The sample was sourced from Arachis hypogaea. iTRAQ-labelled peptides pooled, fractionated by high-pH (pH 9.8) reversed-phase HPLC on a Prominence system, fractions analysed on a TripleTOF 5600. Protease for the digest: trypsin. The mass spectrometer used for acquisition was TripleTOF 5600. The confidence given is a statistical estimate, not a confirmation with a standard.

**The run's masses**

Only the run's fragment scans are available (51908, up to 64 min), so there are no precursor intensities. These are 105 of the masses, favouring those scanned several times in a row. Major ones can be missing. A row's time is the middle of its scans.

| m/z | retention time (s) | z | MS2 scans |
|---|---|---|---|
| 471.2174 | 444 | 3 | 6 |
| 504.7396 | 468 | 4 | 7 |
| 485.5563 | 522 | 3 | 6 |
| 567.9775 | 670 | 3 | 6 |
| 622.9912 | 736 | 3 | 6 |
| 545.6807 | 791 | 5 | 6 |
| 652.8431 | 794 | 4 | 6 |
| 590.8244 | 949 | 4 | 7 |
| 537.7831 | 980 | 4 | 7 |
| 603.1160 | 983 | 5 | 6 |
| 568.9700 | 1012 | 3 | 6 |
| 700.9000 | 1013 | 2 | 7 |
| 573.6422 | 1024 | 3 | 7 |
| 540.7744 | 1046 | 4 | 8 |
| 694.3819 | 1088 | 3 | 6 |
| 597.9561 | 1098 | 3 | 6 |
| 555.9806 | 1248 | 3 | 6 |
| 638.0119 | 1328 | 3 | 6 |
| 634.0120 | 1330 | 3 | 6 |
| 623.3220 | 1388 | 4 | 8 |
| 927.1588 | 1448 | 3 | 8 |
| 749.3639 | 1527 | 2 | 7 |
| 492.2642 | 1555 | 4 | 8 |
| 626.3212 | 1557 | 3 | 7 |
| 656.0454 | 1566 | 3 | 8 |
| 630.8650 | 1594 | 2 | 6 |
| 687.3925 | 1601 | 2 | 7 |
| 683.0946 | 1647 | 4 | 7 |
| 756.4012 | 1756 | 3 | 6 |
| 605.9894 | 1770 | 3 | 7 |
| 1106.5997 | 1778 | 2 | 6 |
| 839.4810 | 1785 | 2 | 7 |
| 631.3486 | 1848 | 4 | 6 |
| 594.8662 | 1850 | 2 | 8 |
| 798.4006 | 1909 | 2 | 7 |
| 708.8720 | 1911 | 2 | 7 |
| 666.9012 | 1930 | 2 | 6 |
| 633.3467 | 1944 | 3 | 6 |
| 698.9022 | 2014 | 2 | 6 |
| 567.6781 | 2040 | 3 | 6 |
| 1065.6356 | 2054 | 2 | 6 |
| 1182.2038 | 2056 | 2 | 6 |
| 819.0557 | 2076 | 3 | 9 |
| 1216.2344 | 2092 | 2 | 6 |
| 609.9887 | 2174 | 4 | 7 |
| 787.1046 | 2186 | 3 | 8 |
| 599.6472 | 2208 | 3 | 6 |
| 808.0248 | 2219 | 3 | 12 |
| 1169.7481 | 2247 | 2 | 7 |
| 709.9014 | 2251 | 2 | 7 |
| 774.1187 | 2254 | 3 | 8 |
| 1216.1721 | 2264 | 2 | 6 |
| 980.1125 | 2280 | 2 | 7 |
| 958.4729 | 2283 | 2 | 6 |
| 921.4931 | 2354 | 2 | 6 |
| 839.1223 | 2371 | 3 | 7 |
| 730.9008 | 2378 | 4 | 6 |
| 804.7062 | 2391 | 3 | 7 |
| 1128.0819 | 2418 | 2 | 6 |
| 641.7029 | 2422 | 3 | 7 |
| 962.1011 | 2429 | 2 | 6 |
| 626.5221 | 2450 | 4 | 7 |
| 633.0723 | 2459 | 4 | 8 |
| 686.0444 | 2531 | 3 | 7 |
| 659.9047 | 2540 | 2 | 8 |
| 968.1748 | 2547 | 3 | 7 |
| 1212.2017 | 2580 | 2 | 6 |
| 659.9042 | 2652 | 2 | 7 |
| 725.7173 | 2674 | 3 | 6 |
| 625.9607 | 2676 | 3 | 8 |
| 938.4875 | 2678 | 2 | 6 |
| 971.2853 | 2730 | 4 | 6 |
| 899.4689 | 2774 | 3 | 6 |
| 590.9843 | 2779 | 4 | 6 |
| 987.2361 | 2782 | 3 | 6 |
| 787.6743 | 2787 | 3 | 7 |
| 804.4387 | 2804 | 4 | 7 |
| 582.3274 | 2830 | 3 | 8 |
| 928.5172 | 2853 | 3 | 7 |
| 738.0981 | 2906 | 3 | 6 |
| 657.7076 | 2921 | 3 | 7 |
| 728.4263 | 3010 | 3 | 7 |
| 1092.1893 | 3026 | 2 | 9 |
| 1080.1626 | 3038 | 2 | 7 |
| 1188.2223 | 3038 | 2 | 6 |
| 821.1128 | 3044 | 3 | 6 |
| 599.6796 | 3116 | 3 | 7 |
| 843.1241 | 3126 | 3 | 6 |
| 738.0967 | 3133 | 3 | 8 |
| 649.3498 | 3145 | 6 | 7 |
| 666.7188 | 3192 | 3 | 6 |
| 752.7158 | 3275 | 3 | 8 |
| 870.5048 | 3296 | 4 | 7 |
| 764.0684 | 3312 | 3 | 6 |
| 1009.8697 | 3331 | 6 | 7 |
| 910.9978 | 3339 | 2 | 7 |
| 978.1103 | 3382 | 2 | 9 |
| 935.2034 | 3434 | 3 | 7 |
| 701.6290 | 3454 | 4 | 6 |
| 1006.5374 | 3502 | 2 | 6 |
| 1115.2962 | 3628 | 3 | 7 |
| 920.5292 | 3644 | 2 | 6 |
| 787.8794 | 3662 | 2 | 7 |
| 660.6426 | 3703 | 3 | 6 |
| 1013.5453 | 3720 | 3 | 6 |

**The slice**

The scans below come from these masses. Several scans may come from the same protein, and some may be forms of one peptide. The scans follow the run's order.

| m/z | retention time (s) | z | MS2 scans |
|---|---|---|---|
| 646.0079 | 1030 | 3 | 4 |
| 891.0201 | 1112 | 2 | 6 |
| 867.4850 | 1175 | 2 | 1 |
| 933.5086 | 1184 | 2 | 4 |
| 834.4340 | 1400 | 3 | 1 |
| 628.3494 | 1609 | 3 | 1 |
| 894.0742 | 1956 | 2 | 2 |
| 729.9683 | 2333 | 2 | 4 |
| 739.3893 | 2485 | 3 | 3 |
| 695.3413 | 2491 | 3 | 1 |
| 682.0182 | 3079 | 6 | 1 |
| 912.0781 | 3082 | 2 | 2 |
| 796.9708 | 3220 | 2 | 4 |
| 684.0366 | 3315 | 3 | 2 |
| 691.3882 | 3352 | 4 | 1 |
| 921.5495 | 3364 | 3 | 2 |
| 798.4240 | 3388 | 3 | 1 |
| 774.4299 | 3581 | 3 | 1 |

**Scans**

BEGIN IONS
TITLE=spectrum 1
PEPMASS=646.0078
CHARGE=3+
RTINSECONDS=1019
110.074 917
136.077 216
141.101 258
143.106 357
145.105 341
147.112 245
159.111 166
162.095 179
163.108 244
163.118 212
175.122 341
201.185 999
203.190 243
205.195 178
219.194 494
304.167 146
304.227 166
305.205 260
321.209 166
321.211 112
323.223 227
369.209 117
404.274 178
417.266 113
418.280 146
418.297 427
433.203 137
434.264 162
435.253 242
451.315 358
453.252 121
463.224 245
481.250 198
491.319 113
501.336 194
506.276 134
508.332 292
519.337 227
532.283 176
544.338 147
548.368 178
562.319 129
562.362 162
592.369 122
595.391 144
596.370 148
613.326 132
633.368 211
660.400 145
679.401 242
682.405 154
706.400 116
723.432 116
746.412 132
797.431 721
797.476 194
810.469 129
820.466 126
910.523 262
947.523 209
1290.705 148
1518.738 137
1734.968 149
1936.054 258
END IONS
Likeliest peptide: (+304.21)-LTYDITSDQSGK(+304.21) (prob. 0.99)
Matched peaks: 451.315 y1 | 508.332 y2 | 723.432 y4 | 1518.738 y11 | 418.297 b1 | 519.337 b2 | 682.405 b3 | 797.431 b4 | 910.523 b5 | 491.319 y2-NH3 | 706.400 y4-NH3 | 501.336 b2-H2O | 136.077 Y immonium

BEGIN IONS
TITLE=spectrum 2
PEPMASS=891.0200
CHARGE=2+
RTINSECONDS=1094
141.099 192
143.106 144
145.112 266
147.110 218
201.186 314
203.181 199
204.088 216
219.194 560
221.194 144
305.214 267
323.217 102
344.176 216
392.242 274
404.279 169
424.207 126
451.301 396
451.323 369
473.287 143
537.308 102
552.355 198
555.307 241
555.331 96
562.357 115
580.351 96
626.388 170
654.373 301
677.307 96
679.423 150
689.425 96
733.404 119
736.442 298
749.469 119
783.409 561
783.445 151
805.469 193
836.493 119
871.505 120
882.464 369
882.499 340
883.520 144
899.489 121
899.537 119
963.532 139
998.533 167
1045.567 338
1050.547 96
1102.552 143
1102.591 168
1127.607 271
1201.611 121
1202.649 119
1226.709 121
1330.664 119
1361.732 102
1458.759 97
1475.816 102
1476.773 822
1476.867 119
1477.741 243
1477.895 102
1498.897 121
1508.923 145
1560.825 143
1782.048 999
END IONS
Likeliest peptide: (+304.21)-SYVEVYGVEK(+304.21) (prob. 0.99)
Matched peaks: 451.323 y1 | 580.351 y2 | 679.423 y3 | 736.442 y4 | 1127.607 y7 | 1226.709 y8 | 392.242 b1 | 555.307 b2 | 654.373 b3 | 783.409 b4 | 882.499 b5 | 1045.567 b6 | 1102.591 b7 | 1201.611 b8 | 1330.664 b9 | 562.357 y2-H2O | 626.388 a3 | 305.214 intact tag

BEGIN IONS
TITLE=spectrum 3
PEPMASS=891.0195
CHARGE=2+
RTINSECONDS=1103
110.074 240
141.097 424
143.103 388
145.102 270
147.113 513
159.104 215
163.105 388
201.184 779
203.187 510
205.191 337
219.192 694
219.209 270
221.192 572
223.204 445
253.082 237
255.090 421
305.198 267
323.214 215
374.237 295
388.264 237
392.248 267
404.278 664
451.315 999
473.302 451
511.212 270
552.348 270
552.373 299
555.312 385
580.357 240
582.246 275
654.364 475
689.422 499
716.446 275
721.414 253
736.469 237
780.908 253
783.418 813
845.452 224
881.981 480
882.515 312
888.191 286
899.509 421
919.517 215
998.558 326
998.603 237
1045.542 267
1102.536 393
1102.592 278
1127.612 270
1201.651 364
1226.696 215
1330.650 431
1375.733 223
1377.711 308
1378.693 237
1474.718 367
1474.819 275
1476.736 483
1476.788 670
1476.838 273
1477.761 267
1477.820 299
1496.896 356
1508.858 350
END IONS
The same precursor as scan 2 and at about the same time. Shared peaks include scan 2's b2, b3, b4, b7, y1, y2, y7 and y8.
Likeliest peptide: (+304.21)-SYVEVYGVEK(+304.21) (prob. 0.99)
Matched peaks: 451.315 y1 | 580.357 y2 | 899.509 y5 | 1127.612 y7 | 1226.696 y8 | 392.248 b1 | 555.312 b2 | 654.364 b3 | 783.418 b4 | 1045.542 b6 | 1102.592 b7 | 1201.651 b8 | 881.981 parent-H2O++

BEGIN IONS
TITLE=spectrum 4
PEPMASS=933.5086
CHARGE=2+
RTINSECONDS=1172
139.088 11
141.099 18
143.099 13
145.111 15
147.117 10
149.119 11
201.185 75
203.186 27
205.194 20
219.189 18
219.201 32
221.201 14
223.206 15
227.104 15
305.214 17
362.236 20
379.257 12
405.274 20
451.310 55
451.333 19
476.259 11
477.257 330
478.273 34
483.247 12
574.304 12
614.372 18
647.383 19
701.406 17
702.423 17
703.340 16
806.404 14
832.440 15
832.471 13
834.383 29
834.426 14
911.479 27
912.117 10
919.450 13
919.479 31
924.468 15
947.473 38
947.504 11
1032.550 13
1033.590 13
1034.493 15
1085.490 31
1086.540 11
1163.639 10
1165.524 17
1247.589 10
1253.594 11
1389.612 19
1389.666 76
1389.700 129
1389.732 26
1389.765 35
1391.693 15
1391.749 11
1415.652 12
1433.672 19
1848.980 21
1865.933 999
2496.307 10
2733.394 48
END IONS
Likeliest peptide: (+304.21)-GDPEMISMSYK(+304.21) (prob. 0.99)
Matched peaks: 451.310 y1 | 614.372 y2 | 701.406 y3 | 832.440 y4 | 919.479 y5 | 1032.550 y6 | 1389.700 y9 | 362.236 b1 | 477.257 b2 | 574.304 b3 | 703.340 b4 | 834.383 b5 | 947.473 b6 | 1034.493 b7 | 1165.524 b8 | 1415.652 b10 | 924.468 parent-H2O++ | 1865.933 parent

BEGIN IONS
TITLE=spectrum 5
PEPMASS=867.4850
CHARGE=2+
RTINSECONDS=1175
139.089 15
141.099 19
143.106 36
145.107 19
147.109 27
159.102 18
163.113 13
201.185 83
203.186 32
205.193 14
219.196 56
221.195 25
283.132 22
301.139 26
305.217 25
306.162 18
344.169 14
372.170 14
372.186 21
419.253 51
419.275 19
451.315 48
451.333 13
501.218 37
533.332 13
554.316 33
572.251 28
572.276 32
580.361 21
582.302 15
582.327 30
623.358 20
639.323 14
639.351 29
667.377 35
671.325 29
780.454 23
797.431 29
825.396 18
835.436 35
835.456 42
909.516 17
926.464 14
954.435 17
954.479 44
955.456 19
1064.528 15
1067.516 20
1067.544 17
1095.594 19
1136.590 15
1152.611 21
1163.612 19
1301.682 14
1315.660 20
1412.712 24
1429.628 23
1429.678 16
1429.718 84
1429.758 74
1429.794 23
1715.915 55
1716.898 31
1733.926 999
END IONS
Likeliest peptide: (+304.21)-NYGWELSEK(+304.21) (prob. 0.90)
Matched peaks: 451.315 y1 | 580.361 y2 | 909.516 y5 | 1095.594 y6 | 1152.611 y7 | 1315.660 y8 | 419.253 b1 | 582.327 b2 | 639.351 b3 | 954.479 b5 | 1067.544 b6 | 1136.590 b7-H2O | 554.316 a2 | 926.464 a5 | 1733.926 parent

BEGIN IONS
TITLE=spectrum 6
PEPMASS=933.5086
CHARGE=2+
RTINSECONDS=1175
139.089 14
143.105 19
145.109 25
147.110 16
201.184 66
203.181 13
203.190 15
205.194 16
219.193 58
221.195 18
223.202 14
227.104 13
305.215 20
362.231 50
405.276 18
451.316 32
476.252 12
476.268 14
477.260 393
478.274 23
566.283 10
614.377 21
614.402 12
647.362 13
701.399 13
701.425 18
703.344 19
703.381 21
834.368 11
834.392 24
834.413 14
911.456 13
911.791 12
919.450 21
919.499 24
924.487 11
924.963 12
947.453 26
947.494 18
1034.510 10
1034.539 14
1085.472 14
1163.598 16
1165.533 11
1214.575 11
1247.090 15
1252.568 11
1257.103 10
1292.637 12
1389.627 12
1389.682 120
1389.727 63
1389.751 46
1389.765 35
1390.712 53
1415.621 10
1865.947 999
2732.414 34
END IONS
Same precursor as scan 4 and at about the same time. Recurring here: scan 4's b6, b7, b8, b10, y1, y2, y5 and y9.
Likeliest peptide: (+304.21)-GDPEMISMSYK(+304.21) (prob. 0.99)
Matched peaks: 451.316 y1 | 614.377 y2 | 701.425 y3 | 919.499 y5 | 1163.598 y7 | 1292.637 y8 | 1389.727 y9 | 362.231 b1 | 477.260 b2 | 703.344 b4 | 834.392 b5 | 947.494 b6 | 1034.510 b7 | 1165.533 b8 | 1252.568 b9 | 1415.621 b10 | 924.487 parent-H2O++ | 924.963 parent-NH3++ | 1865.947 parent

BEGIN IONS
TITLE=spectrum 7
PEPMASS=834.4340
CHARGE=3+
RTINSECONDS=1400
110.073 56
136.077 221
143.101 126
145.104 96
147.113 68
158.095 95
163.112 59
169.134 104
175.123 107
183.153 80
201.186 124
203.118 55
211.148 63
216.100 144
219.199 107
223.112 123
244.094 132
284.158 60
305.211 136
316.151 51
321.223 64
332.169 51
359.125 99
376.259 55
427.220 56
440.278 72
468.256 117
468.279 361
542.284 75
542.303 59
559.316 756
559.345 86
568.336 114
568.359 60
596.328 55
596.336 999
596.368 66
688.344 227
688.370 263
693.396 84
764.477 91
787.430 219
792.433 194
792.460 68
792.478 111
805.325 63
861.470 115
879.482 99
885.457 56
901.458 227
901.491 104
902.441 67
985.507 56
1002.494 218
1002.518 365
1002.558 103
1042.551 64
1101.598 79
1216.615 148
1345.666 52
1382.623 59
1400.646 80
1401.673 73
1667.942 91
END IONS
Likeliest peptide: (+304.21)-YQPVSYNEDVTNVEPLSSR (prob. 0.99)
Matched peaks: 559.316 y5 | 688.370 y6 | 787.430 y7 | 901.458 y8 | 1002.518 y9 | 1101.598 y10 | 1216.615 y11 | 1345.666 y12 | 468.279 b1 | 596.336 b2 | 693.396 b3 | 792.460 b4 | 879.482 b5 | 1042.551 b6 | 1400.646 b9 | 158.095 y1-NH3 | 542.284 y5-NH3 | 985.507 y9-NH3 | 861.470 b5-H2O | 440.278 a1 | 568.336 a2 | 216.100 internal-TN | 244.094 internal-NE | 284.158 internal-PVS | 316.151 internal-DVT | 427.220 internal-EPLS | 136.077 Y immonium | 305.211 intact tag

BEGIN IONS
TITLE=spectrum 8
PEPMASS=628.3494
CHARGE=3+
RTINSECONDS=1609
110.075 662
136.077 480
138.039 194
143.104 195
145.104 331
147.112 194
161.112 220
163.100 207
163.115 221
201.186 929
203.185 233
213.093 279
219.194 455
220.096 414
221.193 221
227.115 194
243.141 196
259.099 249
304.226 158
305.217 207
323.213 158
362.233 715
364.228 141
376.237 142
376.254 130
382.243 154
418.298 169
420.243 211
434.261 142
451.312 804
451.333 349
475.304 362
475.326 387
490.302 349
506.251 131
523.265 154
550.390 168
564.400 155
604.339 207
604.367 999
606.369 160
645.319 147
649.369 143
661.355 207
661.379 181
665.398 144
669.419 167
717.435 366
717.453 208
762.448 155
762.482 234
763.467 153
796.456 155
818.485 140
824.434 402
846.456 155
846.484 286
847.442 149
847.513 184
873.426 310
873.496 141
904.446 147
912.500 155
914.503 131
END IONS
Likeliest peptide: (+304.21)-GIEIEFQPDVK(+304.21) (prob. 0.99)
Matched peaks: 451.312 y1 | 550.390 y2 | 762.482 y4 | 362.233 b1 | 475.326 b2 | 604.367 b3 | 717.453 b4 | 846.484 b5 | 873.496 y5-NH3 | 305.217 intact tag

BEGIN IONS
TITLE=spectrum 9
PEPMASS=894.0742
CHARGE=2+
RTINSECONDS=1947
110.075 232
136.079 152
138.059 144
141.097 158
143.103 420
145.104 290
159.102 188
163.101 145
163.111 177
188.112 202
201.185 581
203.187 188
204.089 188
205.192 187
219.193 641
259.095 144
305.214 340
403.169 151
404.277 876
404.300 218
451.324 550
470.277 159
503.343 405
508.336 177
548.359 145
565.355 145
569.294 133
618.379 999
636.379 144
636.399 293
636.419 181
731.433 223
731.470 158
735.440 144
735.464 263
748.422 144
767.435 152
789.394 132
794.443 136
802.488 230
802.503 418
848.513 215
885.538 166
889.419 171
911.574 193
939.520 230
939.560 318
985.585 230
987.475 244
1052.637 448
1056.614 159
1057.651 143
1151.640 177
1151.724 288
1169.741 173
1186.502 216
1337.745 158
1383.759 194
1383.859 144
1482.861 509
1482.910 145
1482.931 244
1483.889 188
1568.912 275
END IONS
Likeliest peptide: (+304.21)-VVDLAHLVANK(+304.21) (prob. 0.99)
Matched peaks: 451.324 y1 | 565.355 y2 | 636.399 y3 | 735.464 y4 | 1169.741 y8 | 404.277 b1 | 503.343 b2 | 618.379 b3 | 731.470 b4 | 802.503 b5 | 939.560 b6 | 470.277 b6++ | 1052.637 b7 | 1151.724 b8 | 885.538 parent-NH3++ | 305.214 intact tag

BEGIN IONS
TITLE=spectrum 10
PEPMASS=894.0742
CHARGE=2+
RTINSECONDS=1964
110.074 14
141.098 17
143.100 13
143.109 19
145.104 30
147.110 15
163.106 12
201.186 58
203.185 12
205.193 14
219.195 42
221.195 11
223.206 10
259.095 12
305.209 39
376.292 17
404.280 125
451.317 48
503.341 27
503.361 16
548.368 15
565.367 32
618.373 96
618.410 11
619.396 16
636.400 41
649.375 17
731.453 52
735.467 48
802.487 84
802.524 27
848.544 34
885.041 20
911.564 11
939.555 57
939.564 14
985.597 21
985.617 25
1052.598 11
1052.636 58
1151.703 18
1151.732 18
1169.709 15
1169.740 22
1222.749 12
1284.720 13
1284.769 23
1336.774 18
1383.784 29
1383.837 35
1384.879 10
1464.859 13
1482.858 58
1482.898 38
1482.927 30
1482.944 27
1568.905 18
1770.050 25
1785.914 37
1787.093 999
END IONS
Same precursor as scan 9 and at about the same time. The peaks in common include that scan's b6, b7, b8, y1, y2, y3, y4 and y8.
Likeliest peptide: (+304.21)-VVDLAHLVANK(+304.21) (prob. 0.99)
Matched peaks: 451.317 y1 | 565.367 y2 | 636.400 y3 | 735.467 y4 | 848.544 y5 | 985.617 y6 | 1169.740 y8 | 1284.769 y9 | 1383.837 y10 | 404.280 b1 | 503.341 b2 | 618.373 b3 | 731.453 b4 | 802.487 b5 | 939.555 b6 | 1052.636 b7 | 1151.703 b8 | 1222.749 b9 | 1336.774 b10 | 376.292 a1 | 911.564 a6 | 885.041 parent-H2O++ | 1787.093 parent | 110.074 H immonium

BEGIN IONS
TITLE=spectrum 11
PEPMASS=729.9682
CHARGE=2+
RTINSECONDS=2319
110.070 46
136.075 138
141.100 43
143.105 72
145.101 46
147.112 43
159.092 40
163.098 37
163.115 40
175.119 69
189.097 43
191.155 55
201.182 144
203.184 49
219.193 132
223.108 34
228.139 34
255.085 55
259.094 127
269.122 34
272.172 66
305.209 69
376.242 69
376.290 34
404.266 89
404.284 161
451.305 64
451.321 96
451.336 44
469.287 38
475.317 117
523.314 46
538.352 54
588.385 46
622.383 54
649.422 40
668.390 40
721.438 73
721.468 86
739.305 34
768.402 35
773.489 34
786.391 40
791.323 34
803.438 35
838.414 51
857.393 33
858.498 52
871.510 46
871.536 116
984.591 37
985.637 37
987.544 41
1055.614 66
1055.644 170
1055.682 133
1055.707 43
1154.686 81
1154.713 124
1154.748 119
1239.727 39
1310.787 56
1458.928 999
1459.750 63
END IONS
Likeliest peptide: (+304.21)-VAIGQVLLSVR (prob. 0.60); else (+304.21)-VALTYRK(+304.21) (prob. 0.40)
More than one peptide fits the precursor and some of the fragments.
Matched peaks for the first candidate: 175.119 y1 | 871.536 y8 | 1055.644 y10 | 404.284 b1 | 475.317 b2 | 773.489 b5 | 985.637 b7 | 376.290 a1 | 721.468 parent-NH3++ | 1458.928 parent

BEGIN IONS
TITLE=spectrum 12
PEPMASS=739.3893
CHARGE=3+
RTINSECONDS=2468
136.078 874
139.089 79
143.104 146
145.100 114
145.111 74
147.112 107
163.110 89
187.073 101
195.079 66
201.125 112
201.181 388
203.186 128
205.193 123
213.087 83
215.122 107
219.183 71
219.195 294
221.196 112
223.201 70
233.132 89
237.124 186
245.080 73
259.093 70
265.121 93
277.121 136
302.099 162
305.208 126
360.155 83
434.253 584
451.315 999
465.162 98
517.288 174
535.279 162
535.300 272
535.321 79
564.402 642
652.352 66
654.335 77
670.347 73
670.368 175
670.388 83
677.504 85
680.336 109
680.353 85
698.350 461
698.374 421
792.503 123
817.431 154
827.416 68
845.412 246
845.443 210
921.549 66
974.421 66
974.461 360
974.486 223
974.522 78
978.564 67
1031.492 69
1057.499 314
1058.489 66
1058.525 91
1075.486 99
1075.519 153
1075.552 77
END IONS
Likeliest peptide: (+304.21)-ETYFETYGEDLLK(+304.21) (prob. 0.99)
Matched peaks: 451.315 y1 | 564.402 y2 | 792.503 y4 | 921.549 y5 | 978.564 y6 | 434.253 b1 | 535.300 b2 | 698.374 b3 | 845.443 b4 | 974.486 b5 | 1075.519 b6 | 517.288 b2-H2O | 680.353 b3-H2O | 827.416 b4-H2O | 1057.499 b6-H2O | 670.368 a3 | 817.431 a4 | 302.099 internal-GED | 465.162 internal-YGED | 136.078 Y immonium

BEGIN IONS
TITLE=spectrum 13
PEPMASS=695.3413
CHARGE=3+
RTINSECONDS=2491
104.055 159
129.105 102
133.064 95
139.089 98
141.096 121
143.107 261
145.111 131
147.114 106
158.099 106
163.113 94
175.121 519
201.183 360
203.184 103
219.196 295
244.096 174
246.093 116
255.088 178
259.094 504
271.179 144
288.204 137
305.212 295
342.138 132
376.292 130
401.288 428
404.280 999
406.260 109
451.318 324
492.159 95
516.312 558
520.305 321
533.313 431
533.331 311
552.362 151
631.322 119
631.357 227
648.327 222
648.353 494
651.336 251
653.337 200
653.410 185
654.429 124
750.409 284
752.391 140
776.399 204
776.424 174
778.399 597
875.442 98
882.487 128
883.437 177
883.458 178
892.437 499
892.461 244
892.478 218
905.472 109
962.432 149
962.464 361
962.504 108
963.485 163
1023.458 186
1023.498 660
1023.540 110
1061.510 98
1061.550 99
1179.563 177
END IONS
Likeliest peptide: (+304.21)-VEN(+0.98)QEGVMNFDDILR (prob. 0.99)
Matched peaks: 175.121 y1 | 288.204 y2 | 401.288 y3 | 516.312 y4 | 778.399 y6 | 892.461 y7 | 1023.498 y8 | 1179.563 y10 | 404.280 b1 | 533.331 b2 | 648.353 b3 | 776.399 b4 | 962.464 b6 | 1061.550 b7 | 271.179 y2-NH3 | 875.442 y7-NH3 | 631.322 b3-NH3 | 376.292 a1 | 244.096 internal-N(+0.98)Q | 246.093 internal-MN | 104.055 M immonium | 305.212 intact tag

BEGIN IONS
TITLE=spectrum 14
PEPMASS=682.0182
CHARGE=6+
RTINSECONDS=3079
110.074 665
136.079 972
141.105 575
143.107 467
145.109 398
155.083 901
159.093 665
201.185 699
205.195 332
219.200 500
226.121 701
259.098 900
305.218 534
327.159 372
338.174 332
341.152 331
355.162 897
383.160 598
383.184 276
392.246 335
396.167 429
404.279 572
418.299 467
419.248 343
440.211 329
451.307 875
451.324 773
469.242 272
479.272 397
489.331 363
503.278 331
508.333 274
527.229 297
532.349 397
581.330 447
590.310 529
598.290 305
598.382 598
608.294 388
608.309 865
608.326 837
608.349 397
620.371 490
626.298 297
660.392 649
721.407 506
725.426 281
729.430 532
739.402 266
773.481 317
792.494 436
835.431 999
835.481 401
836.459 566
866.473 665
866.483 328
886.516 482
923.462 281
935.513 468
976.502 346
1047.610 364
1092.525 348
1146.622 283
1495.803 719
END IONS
Likeliest peptide: (+304.21)-SSEINVLVPGAEPAGDWVEHSLPQQYIHMFK(+304.21) (prob. 0.90)
Matched peaks: 451.324 y1 | 598.382 y2 | 729.430 y3 | 866.483 y4 | 1495.803 y9 | 392.246 b1 | 479.272 b2 | 608.326 b3 | 721.407 b4 | 835.431 b5 | 1047.610 b7 | 590.310 b3-H2O | 226.121 internal-PGA | 355.162 internal-PGAE | 527.229 internal-PAGDW | 626.298 internal-PAGDWV | 110.074 H immonium | 159.093 W immonium

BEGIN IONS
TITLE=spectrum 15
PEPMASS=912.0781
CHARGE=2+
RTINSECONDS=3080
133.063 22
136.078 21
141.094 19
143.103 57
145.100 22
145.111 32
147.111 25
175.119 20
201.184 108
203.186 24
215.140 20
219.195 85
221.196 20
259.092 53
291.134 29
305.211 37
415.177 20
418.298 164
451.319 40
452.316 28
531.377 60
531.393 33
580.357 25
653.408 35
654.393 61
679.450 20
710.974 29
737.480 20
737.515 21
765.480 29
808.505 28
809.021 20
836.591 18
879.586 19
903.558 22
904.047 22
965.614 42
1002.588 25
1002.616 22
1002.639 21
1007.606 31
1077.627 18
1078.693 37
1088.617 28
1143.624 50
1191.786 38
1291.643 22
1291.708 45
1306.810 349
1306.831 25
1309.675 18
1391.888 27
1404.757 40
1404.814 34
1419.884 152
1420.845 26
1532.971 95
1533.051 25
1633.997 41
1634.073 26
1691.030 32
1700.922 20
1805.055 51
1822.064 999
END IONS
Likeliest peptide: (+304.21)-K(+304.21)VELLDLLTGN (prob. 0.99)
Matched peaks: 133.063 y1 | 291.134 y3 | 737.515 b1 | 836.591 b2 | 965.614 b3 | 1078.693 b4 | 1191.786 b5 | 1306.810 b6 | 1419.884 b7 | 1532.971 b8 | 1633.997 b9 | 1691.030 b10 | 808.505 b9-H2O++ | 809.021 b9-NH3++ | 903.558 parent-NH3++ | 305.211 intact tag

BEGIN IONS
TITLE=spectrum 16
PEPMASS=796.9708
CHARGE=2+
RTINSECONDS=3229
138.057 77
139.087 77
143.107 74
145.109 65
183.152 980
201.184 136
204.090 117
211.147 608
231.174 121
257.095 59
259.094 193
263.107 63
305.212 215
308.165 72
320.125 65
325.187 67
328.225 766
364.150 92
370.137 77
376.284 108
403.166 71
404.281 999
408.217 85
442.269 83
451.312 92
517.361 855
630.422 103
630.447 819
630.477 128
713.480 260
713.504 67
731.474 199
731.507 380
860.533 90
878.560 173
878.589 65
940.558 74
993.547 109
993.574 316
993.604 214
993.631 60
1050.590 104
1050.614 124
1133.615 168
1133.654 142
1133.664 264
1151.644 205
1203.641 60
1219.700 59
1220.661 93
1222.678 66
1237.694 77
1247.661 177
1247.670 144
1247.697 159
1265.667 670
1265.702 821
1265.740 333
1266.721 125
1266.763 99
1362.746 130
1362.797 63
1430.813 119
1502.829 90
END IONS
Likeliest peptide: (+304.21)-VLLTFDGTNPIV (prob. 0.99)
Matched peaks: 231.174 y2 | 328.225 y3 | 442.269 y4 | 404.281 b1 | 517.361 b2 | 630.447 b3 | 731.507 b4 | 878.560 b5 | 993.604 b6 | 1050.614 b7 | 1151.644 b8 | 1265.702 b9 | 1362.746 b10 | 713.480 b4-H2O | 1133.654 b8-H2O | 1247.697 b9-H2O | 376.284 a1 | 320.125 internal-FDG | 325.187 internal-NPI | 364.150 internal-TFD | 305.212 intact tag

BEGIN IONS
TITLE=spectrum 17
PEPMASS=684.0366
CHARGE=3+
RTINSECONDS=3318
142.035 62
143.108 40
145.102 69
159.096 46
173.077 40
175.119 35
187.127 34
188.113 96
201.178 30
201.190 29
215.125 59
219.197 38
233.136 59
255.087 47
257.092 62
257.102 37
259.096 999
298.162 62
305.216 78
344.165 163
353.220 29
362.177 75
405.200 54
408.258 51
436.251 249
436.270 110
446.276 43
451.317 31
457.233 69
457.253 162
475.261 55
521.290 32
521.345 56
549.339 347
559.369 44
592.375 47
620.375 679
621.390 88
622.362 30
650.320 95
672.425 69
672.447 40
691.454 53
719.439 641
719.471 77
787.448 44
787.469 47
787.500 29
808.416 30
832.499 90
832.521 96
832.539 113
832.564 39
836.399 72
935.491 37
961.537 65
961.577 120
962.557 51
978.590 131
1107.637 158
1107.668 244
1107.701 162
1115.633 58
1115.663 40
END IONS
Likeliest peptide: (+304.21)-TDEWVTNLDLLTGLR (prob. 0.90)
Matched peaks: 175.119 y1 | 446.276 y4 | 672.447 y6 | 787.469 y7 | 1115.633 y10 | 521.290 b2 | 650.320 b3 | 836.399 b4 | 935.491 b5 | 215.125 y4-NH3++ | 808.416 a4 | 305.216 intact tag

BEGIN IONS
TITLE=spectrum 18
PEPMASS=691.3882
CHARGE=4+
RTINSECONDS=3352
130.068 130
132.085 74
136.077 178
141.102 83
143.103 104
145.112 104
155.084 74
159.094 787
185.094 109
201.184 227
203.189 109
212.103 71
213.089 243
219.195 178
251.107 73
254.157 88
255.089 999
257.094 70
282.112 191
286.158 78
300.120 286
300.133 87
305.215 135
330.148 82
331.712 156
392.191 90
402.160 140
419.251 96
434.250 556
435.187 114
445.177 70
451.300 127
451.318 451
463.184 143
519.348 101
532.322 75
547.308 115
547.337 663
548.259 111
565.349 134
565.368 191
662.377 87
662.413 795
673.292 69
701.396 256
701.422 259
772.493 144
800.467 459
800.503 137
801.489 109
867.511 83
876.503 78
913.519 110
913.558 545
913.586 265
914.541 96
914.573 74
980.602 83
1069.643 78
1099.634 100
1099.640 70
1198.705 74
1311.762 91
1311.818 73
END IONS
Likeliest peptide: (+304.21)-ELPGVLWVLPDSYLDVPNK(+304.21) (prob. 0.99)
Matched peaks: 451.318 y1 | 565.368 y2 | 662.413 y3 | 331.712 y3++ | 876.503 y5 | 434.250 b1 | 547.337 b2 | 701.422 b4 | 800.467 b5 | 913.558 b6 | 1099.640 b7 | 1198.705 b8 | 1311.818 b9 | 519.348 a2 | 212.103 internal-PN | 300.120 internal-PDS | 463.184 internal-PDSY | 136.077 Y immonium | 159.094 W immonium

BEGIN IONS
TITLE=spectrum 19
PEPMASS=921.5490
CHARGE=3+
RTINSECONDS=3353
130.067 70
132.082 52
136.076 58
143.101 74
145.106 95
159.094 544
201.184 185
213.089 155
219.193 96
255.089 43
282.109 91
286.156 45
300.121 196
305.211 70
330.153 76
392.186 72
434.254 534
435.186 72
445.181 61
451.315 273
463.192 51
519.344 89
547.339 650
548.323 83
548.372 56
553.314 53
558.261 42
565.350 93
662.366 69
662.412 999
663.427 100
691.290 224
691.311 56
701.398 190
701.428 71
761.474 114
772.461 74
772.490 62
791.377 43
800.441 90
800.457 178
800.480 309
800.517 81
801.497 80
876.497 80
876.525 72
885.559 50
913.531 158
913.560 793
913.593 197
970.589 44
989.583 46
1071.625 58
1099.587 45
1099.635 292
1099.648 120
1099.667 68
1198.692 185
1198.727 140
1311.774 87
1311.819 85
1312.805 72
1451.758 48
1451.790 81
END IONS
The same neutral mass as scan 18, in a different charge state and at about the same time. Shared peaks include that scan's b5, b6, b7, b8, b9, y1, y3 and y5.
Likeliest peptide: (+304.21)-ELPGVLWVLPDSYLDVPNK(+304.21) (prob. 0.99)
Matched peaks: 451.315 y1 | 662.412 y3 | 761.474 y4 | 876.497 y5 | 989.583 y6 | 1451.758 y10 | 434.254 b1 | 547.339 b2 | 800.480 b5 | 913.560 b6 | 1099.648 b7 | 1198.727 b8 | 1311.819 b9 | 519.344 a2 | 286.156 internal-WV | 553.314 internal-PGVLW | 691.290 internal-PDSYLD | 136.076 Y immonium | 159.094 W immonium | 305.211 intact tag

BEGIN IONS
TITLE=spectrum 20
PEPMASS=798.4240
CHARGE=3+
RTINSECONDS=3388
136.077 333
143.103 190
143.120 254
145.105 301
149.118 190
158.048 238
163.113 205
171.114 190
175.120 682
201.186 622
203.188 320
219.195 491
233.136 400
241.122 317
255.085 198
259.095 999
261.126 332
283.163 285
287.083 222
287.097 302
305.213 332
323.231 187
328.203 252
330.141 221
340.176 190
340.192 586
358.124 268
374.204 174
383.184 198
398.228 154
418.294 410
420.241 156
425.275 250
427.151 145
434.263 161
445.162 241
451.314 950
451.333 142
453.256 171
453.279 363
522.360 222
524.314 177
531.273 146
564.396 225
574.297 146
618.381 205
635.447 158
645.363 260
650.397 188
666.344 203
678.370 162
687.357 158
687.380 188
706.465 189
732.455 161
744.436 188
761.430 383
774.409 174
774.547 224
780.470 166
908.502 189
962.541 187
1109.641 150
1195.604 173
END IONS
Likeliest peptide: (+304.21)-LAEIYGDEVTSMLTVQYR picked at isotope +1 (prob. 0.25); else (+304.21)-EAESTASSSPTPEK(+304.21)AHR (prob. 0.05); else something unlisted (prob. 0.70)
More than one peptide fits the precursor and some of the fragments.
Matched peaks for the first candidate: 175.120 y1 | 283.163 y4++ | 666.344 y5 | 418.294 b1 | 618.381 b3 | 1195.604 b8 | 761.430 y6-H2O | 136.077 Y immonium | 305.213 intact tag

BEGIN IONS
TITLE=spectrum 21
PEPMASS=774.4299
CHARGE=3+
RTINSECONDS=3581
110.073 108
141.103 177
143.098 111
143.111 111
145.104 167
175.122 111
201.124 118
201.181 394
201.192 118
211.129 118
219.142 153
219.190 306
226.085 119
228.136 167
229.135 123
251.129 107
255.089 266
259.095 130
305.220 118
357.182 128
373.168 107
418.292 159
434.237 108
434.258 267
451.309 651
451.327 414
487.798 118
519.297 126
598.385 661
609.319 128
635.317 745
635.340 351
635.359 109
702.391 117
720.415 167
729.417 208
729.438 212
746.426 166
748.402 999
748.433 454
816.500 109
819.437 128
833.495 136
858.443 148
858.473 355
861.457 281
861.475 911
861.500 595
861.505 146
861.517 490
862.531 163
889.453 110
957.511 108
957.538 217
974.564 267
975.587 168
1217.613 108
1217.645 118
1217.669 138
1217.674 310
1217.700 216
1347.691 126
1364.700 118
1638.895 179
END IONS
Likeliest peptide: (+304.21)-ESNLLLNEFVEMFK(+304.21) (prob. 0.99)
Matched peaks: 451.327 y1 | 598.385 y2 | 729.417 y3 | 858.473 y4 | 957.538 y5 | 1347.691 y8 | 434.258 b1 | 635.340 b3 | 748.402 b4 | 861.500 b5 | 974.564 b6 | 1217.669 b8 | 720.415 a4

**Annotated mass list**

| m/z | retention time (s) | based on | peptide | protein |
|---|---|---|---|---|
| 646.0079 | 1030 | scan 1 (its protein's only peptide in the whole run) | (+304.21)-LTYDITSDQSGK(+304.21) | Trafficking protein particle complex subunit 11 domain-containing protein (A0A445EU04) (rests on one peptide) |
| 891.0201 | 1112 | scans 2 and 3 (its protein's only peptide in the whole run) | (+304.21)-SYVEVYGVEK(+304.21) | Uncharacterized protein (A0A444ZST8) (rests on one peptide) |
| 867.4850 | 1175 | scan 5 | (+304.21)-NYGWELSEK(+304.21) | Glutathione reductase (A0A444XBH6) |
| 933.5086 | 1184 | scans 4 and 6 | (+304.21)-GDPEMISMSYK(+304.21) | Pyruvate kinase (A0A445D3V5) |
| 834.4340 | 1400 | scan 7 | (+304.21)-YQPVSYNEDVTNVEPLSSR | Rho-N domain-containing protein 1 (A0A6B9V4V0) |
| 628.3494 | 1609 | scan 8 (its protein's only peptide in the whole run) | (+304.21)-GIEIEFQPDVK(+304.21) | Phosphatidylserine decarboxylase proenzyme 1, mitochondrial (A0A445D638) (rests on one peptide) |
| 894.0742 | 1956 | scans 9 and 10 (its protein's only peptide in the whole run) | (+304.21)-VVDLAHLVANK(+304.21) | Glyceraldehyde-3-phosphate dehydrogenase (A0A445CD15) (rests on one peptide) |
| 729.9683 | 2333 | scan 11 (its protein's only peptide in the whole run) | (+304.21)-VAIGQVLLSVR (uncertain) | Uncharacterized protein (A0A444ZMD9), if the peptide is right (rests on one peptide) |
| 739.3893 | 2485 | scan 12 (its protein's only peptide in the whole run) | (+304.21)-ETYFETYGEDLLK(+304.21) | Annexin (A0A445CDT0) (rests on one peptide) |
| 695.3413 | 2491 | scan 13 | (+304.21)-VEN(+0.98)QEGVMNFDDILR | Pyruvate kinase (A0A445D3V5) |
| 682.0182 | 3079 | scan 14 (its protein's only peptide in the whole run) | (+304.21)-SSEINVLVPGAEPAGDWVEHSLPQQYIHMFK(+304.21) | Adenylyl cyclase-associated protein (A0A445CFT3) (rests on one peptide) |
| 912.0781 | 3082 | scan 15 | (+304.21)-K(+304.21)VELLDLLTGN | Rho-N domain-containing protein 1 (A0A6B9V4V0) |
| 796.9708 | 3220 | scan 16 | (+304.21)-VLLTFDGTNPIV | N-carbamoylputrescine amidase (A0A445EBD9) |
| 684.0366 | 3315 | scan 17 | (+304.21)-TDEWVTNLDLLTGLR | Alpha-1,4 glucan phosphorylase (A0A445EW60) |
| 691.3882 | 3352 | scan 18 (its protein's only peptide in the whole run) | (+304.21)-ELPGVLWVLPDSYLDVPNK(+304.21) | MORF/ORRM1/DAG-like MORF domain-containing protein (A0A445EM34) (rests on one peptide) |
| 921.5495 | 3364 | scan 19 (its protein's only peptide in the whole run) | (+304.21)-ELPGVLWVLPDSYLDVPNK(+304.21) | MORF/ORRM1/DAG-like MORF domain-containing protein (A0A445EM34) (rests on one peptide) |
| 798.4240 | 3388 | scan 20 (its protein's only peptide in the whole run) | (+304.21)-LAEIYGDEVTSMLTVQYR picked at isotope +1 (only a guess) | DNA helicase (A0A445CLH4), if the peptide is right (rests on one peptide) |
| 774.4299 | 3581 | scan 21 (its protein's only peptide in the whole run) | (+304.21)-ESNLLLNEFVEMFK(+304.21) | Sirohydrochlorin ferrochelatase (A0A444YZ38) (rests on one peptide) |

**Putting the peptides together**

- Scans 4, 6 and 13: 2 peptides of Pyruvate kinase (Ahy_A05g023588, A0A445D3V5). These scans cover residues 119-129 and 241-255 of its 510 residues.
- Scans 7 and 15: 2 peptides of Rho-N domain-containing protein 1 (DS421_19g640630, A0A6B9V4V0). These scans cover residues 234-252 and 360-370 of its 370 residues.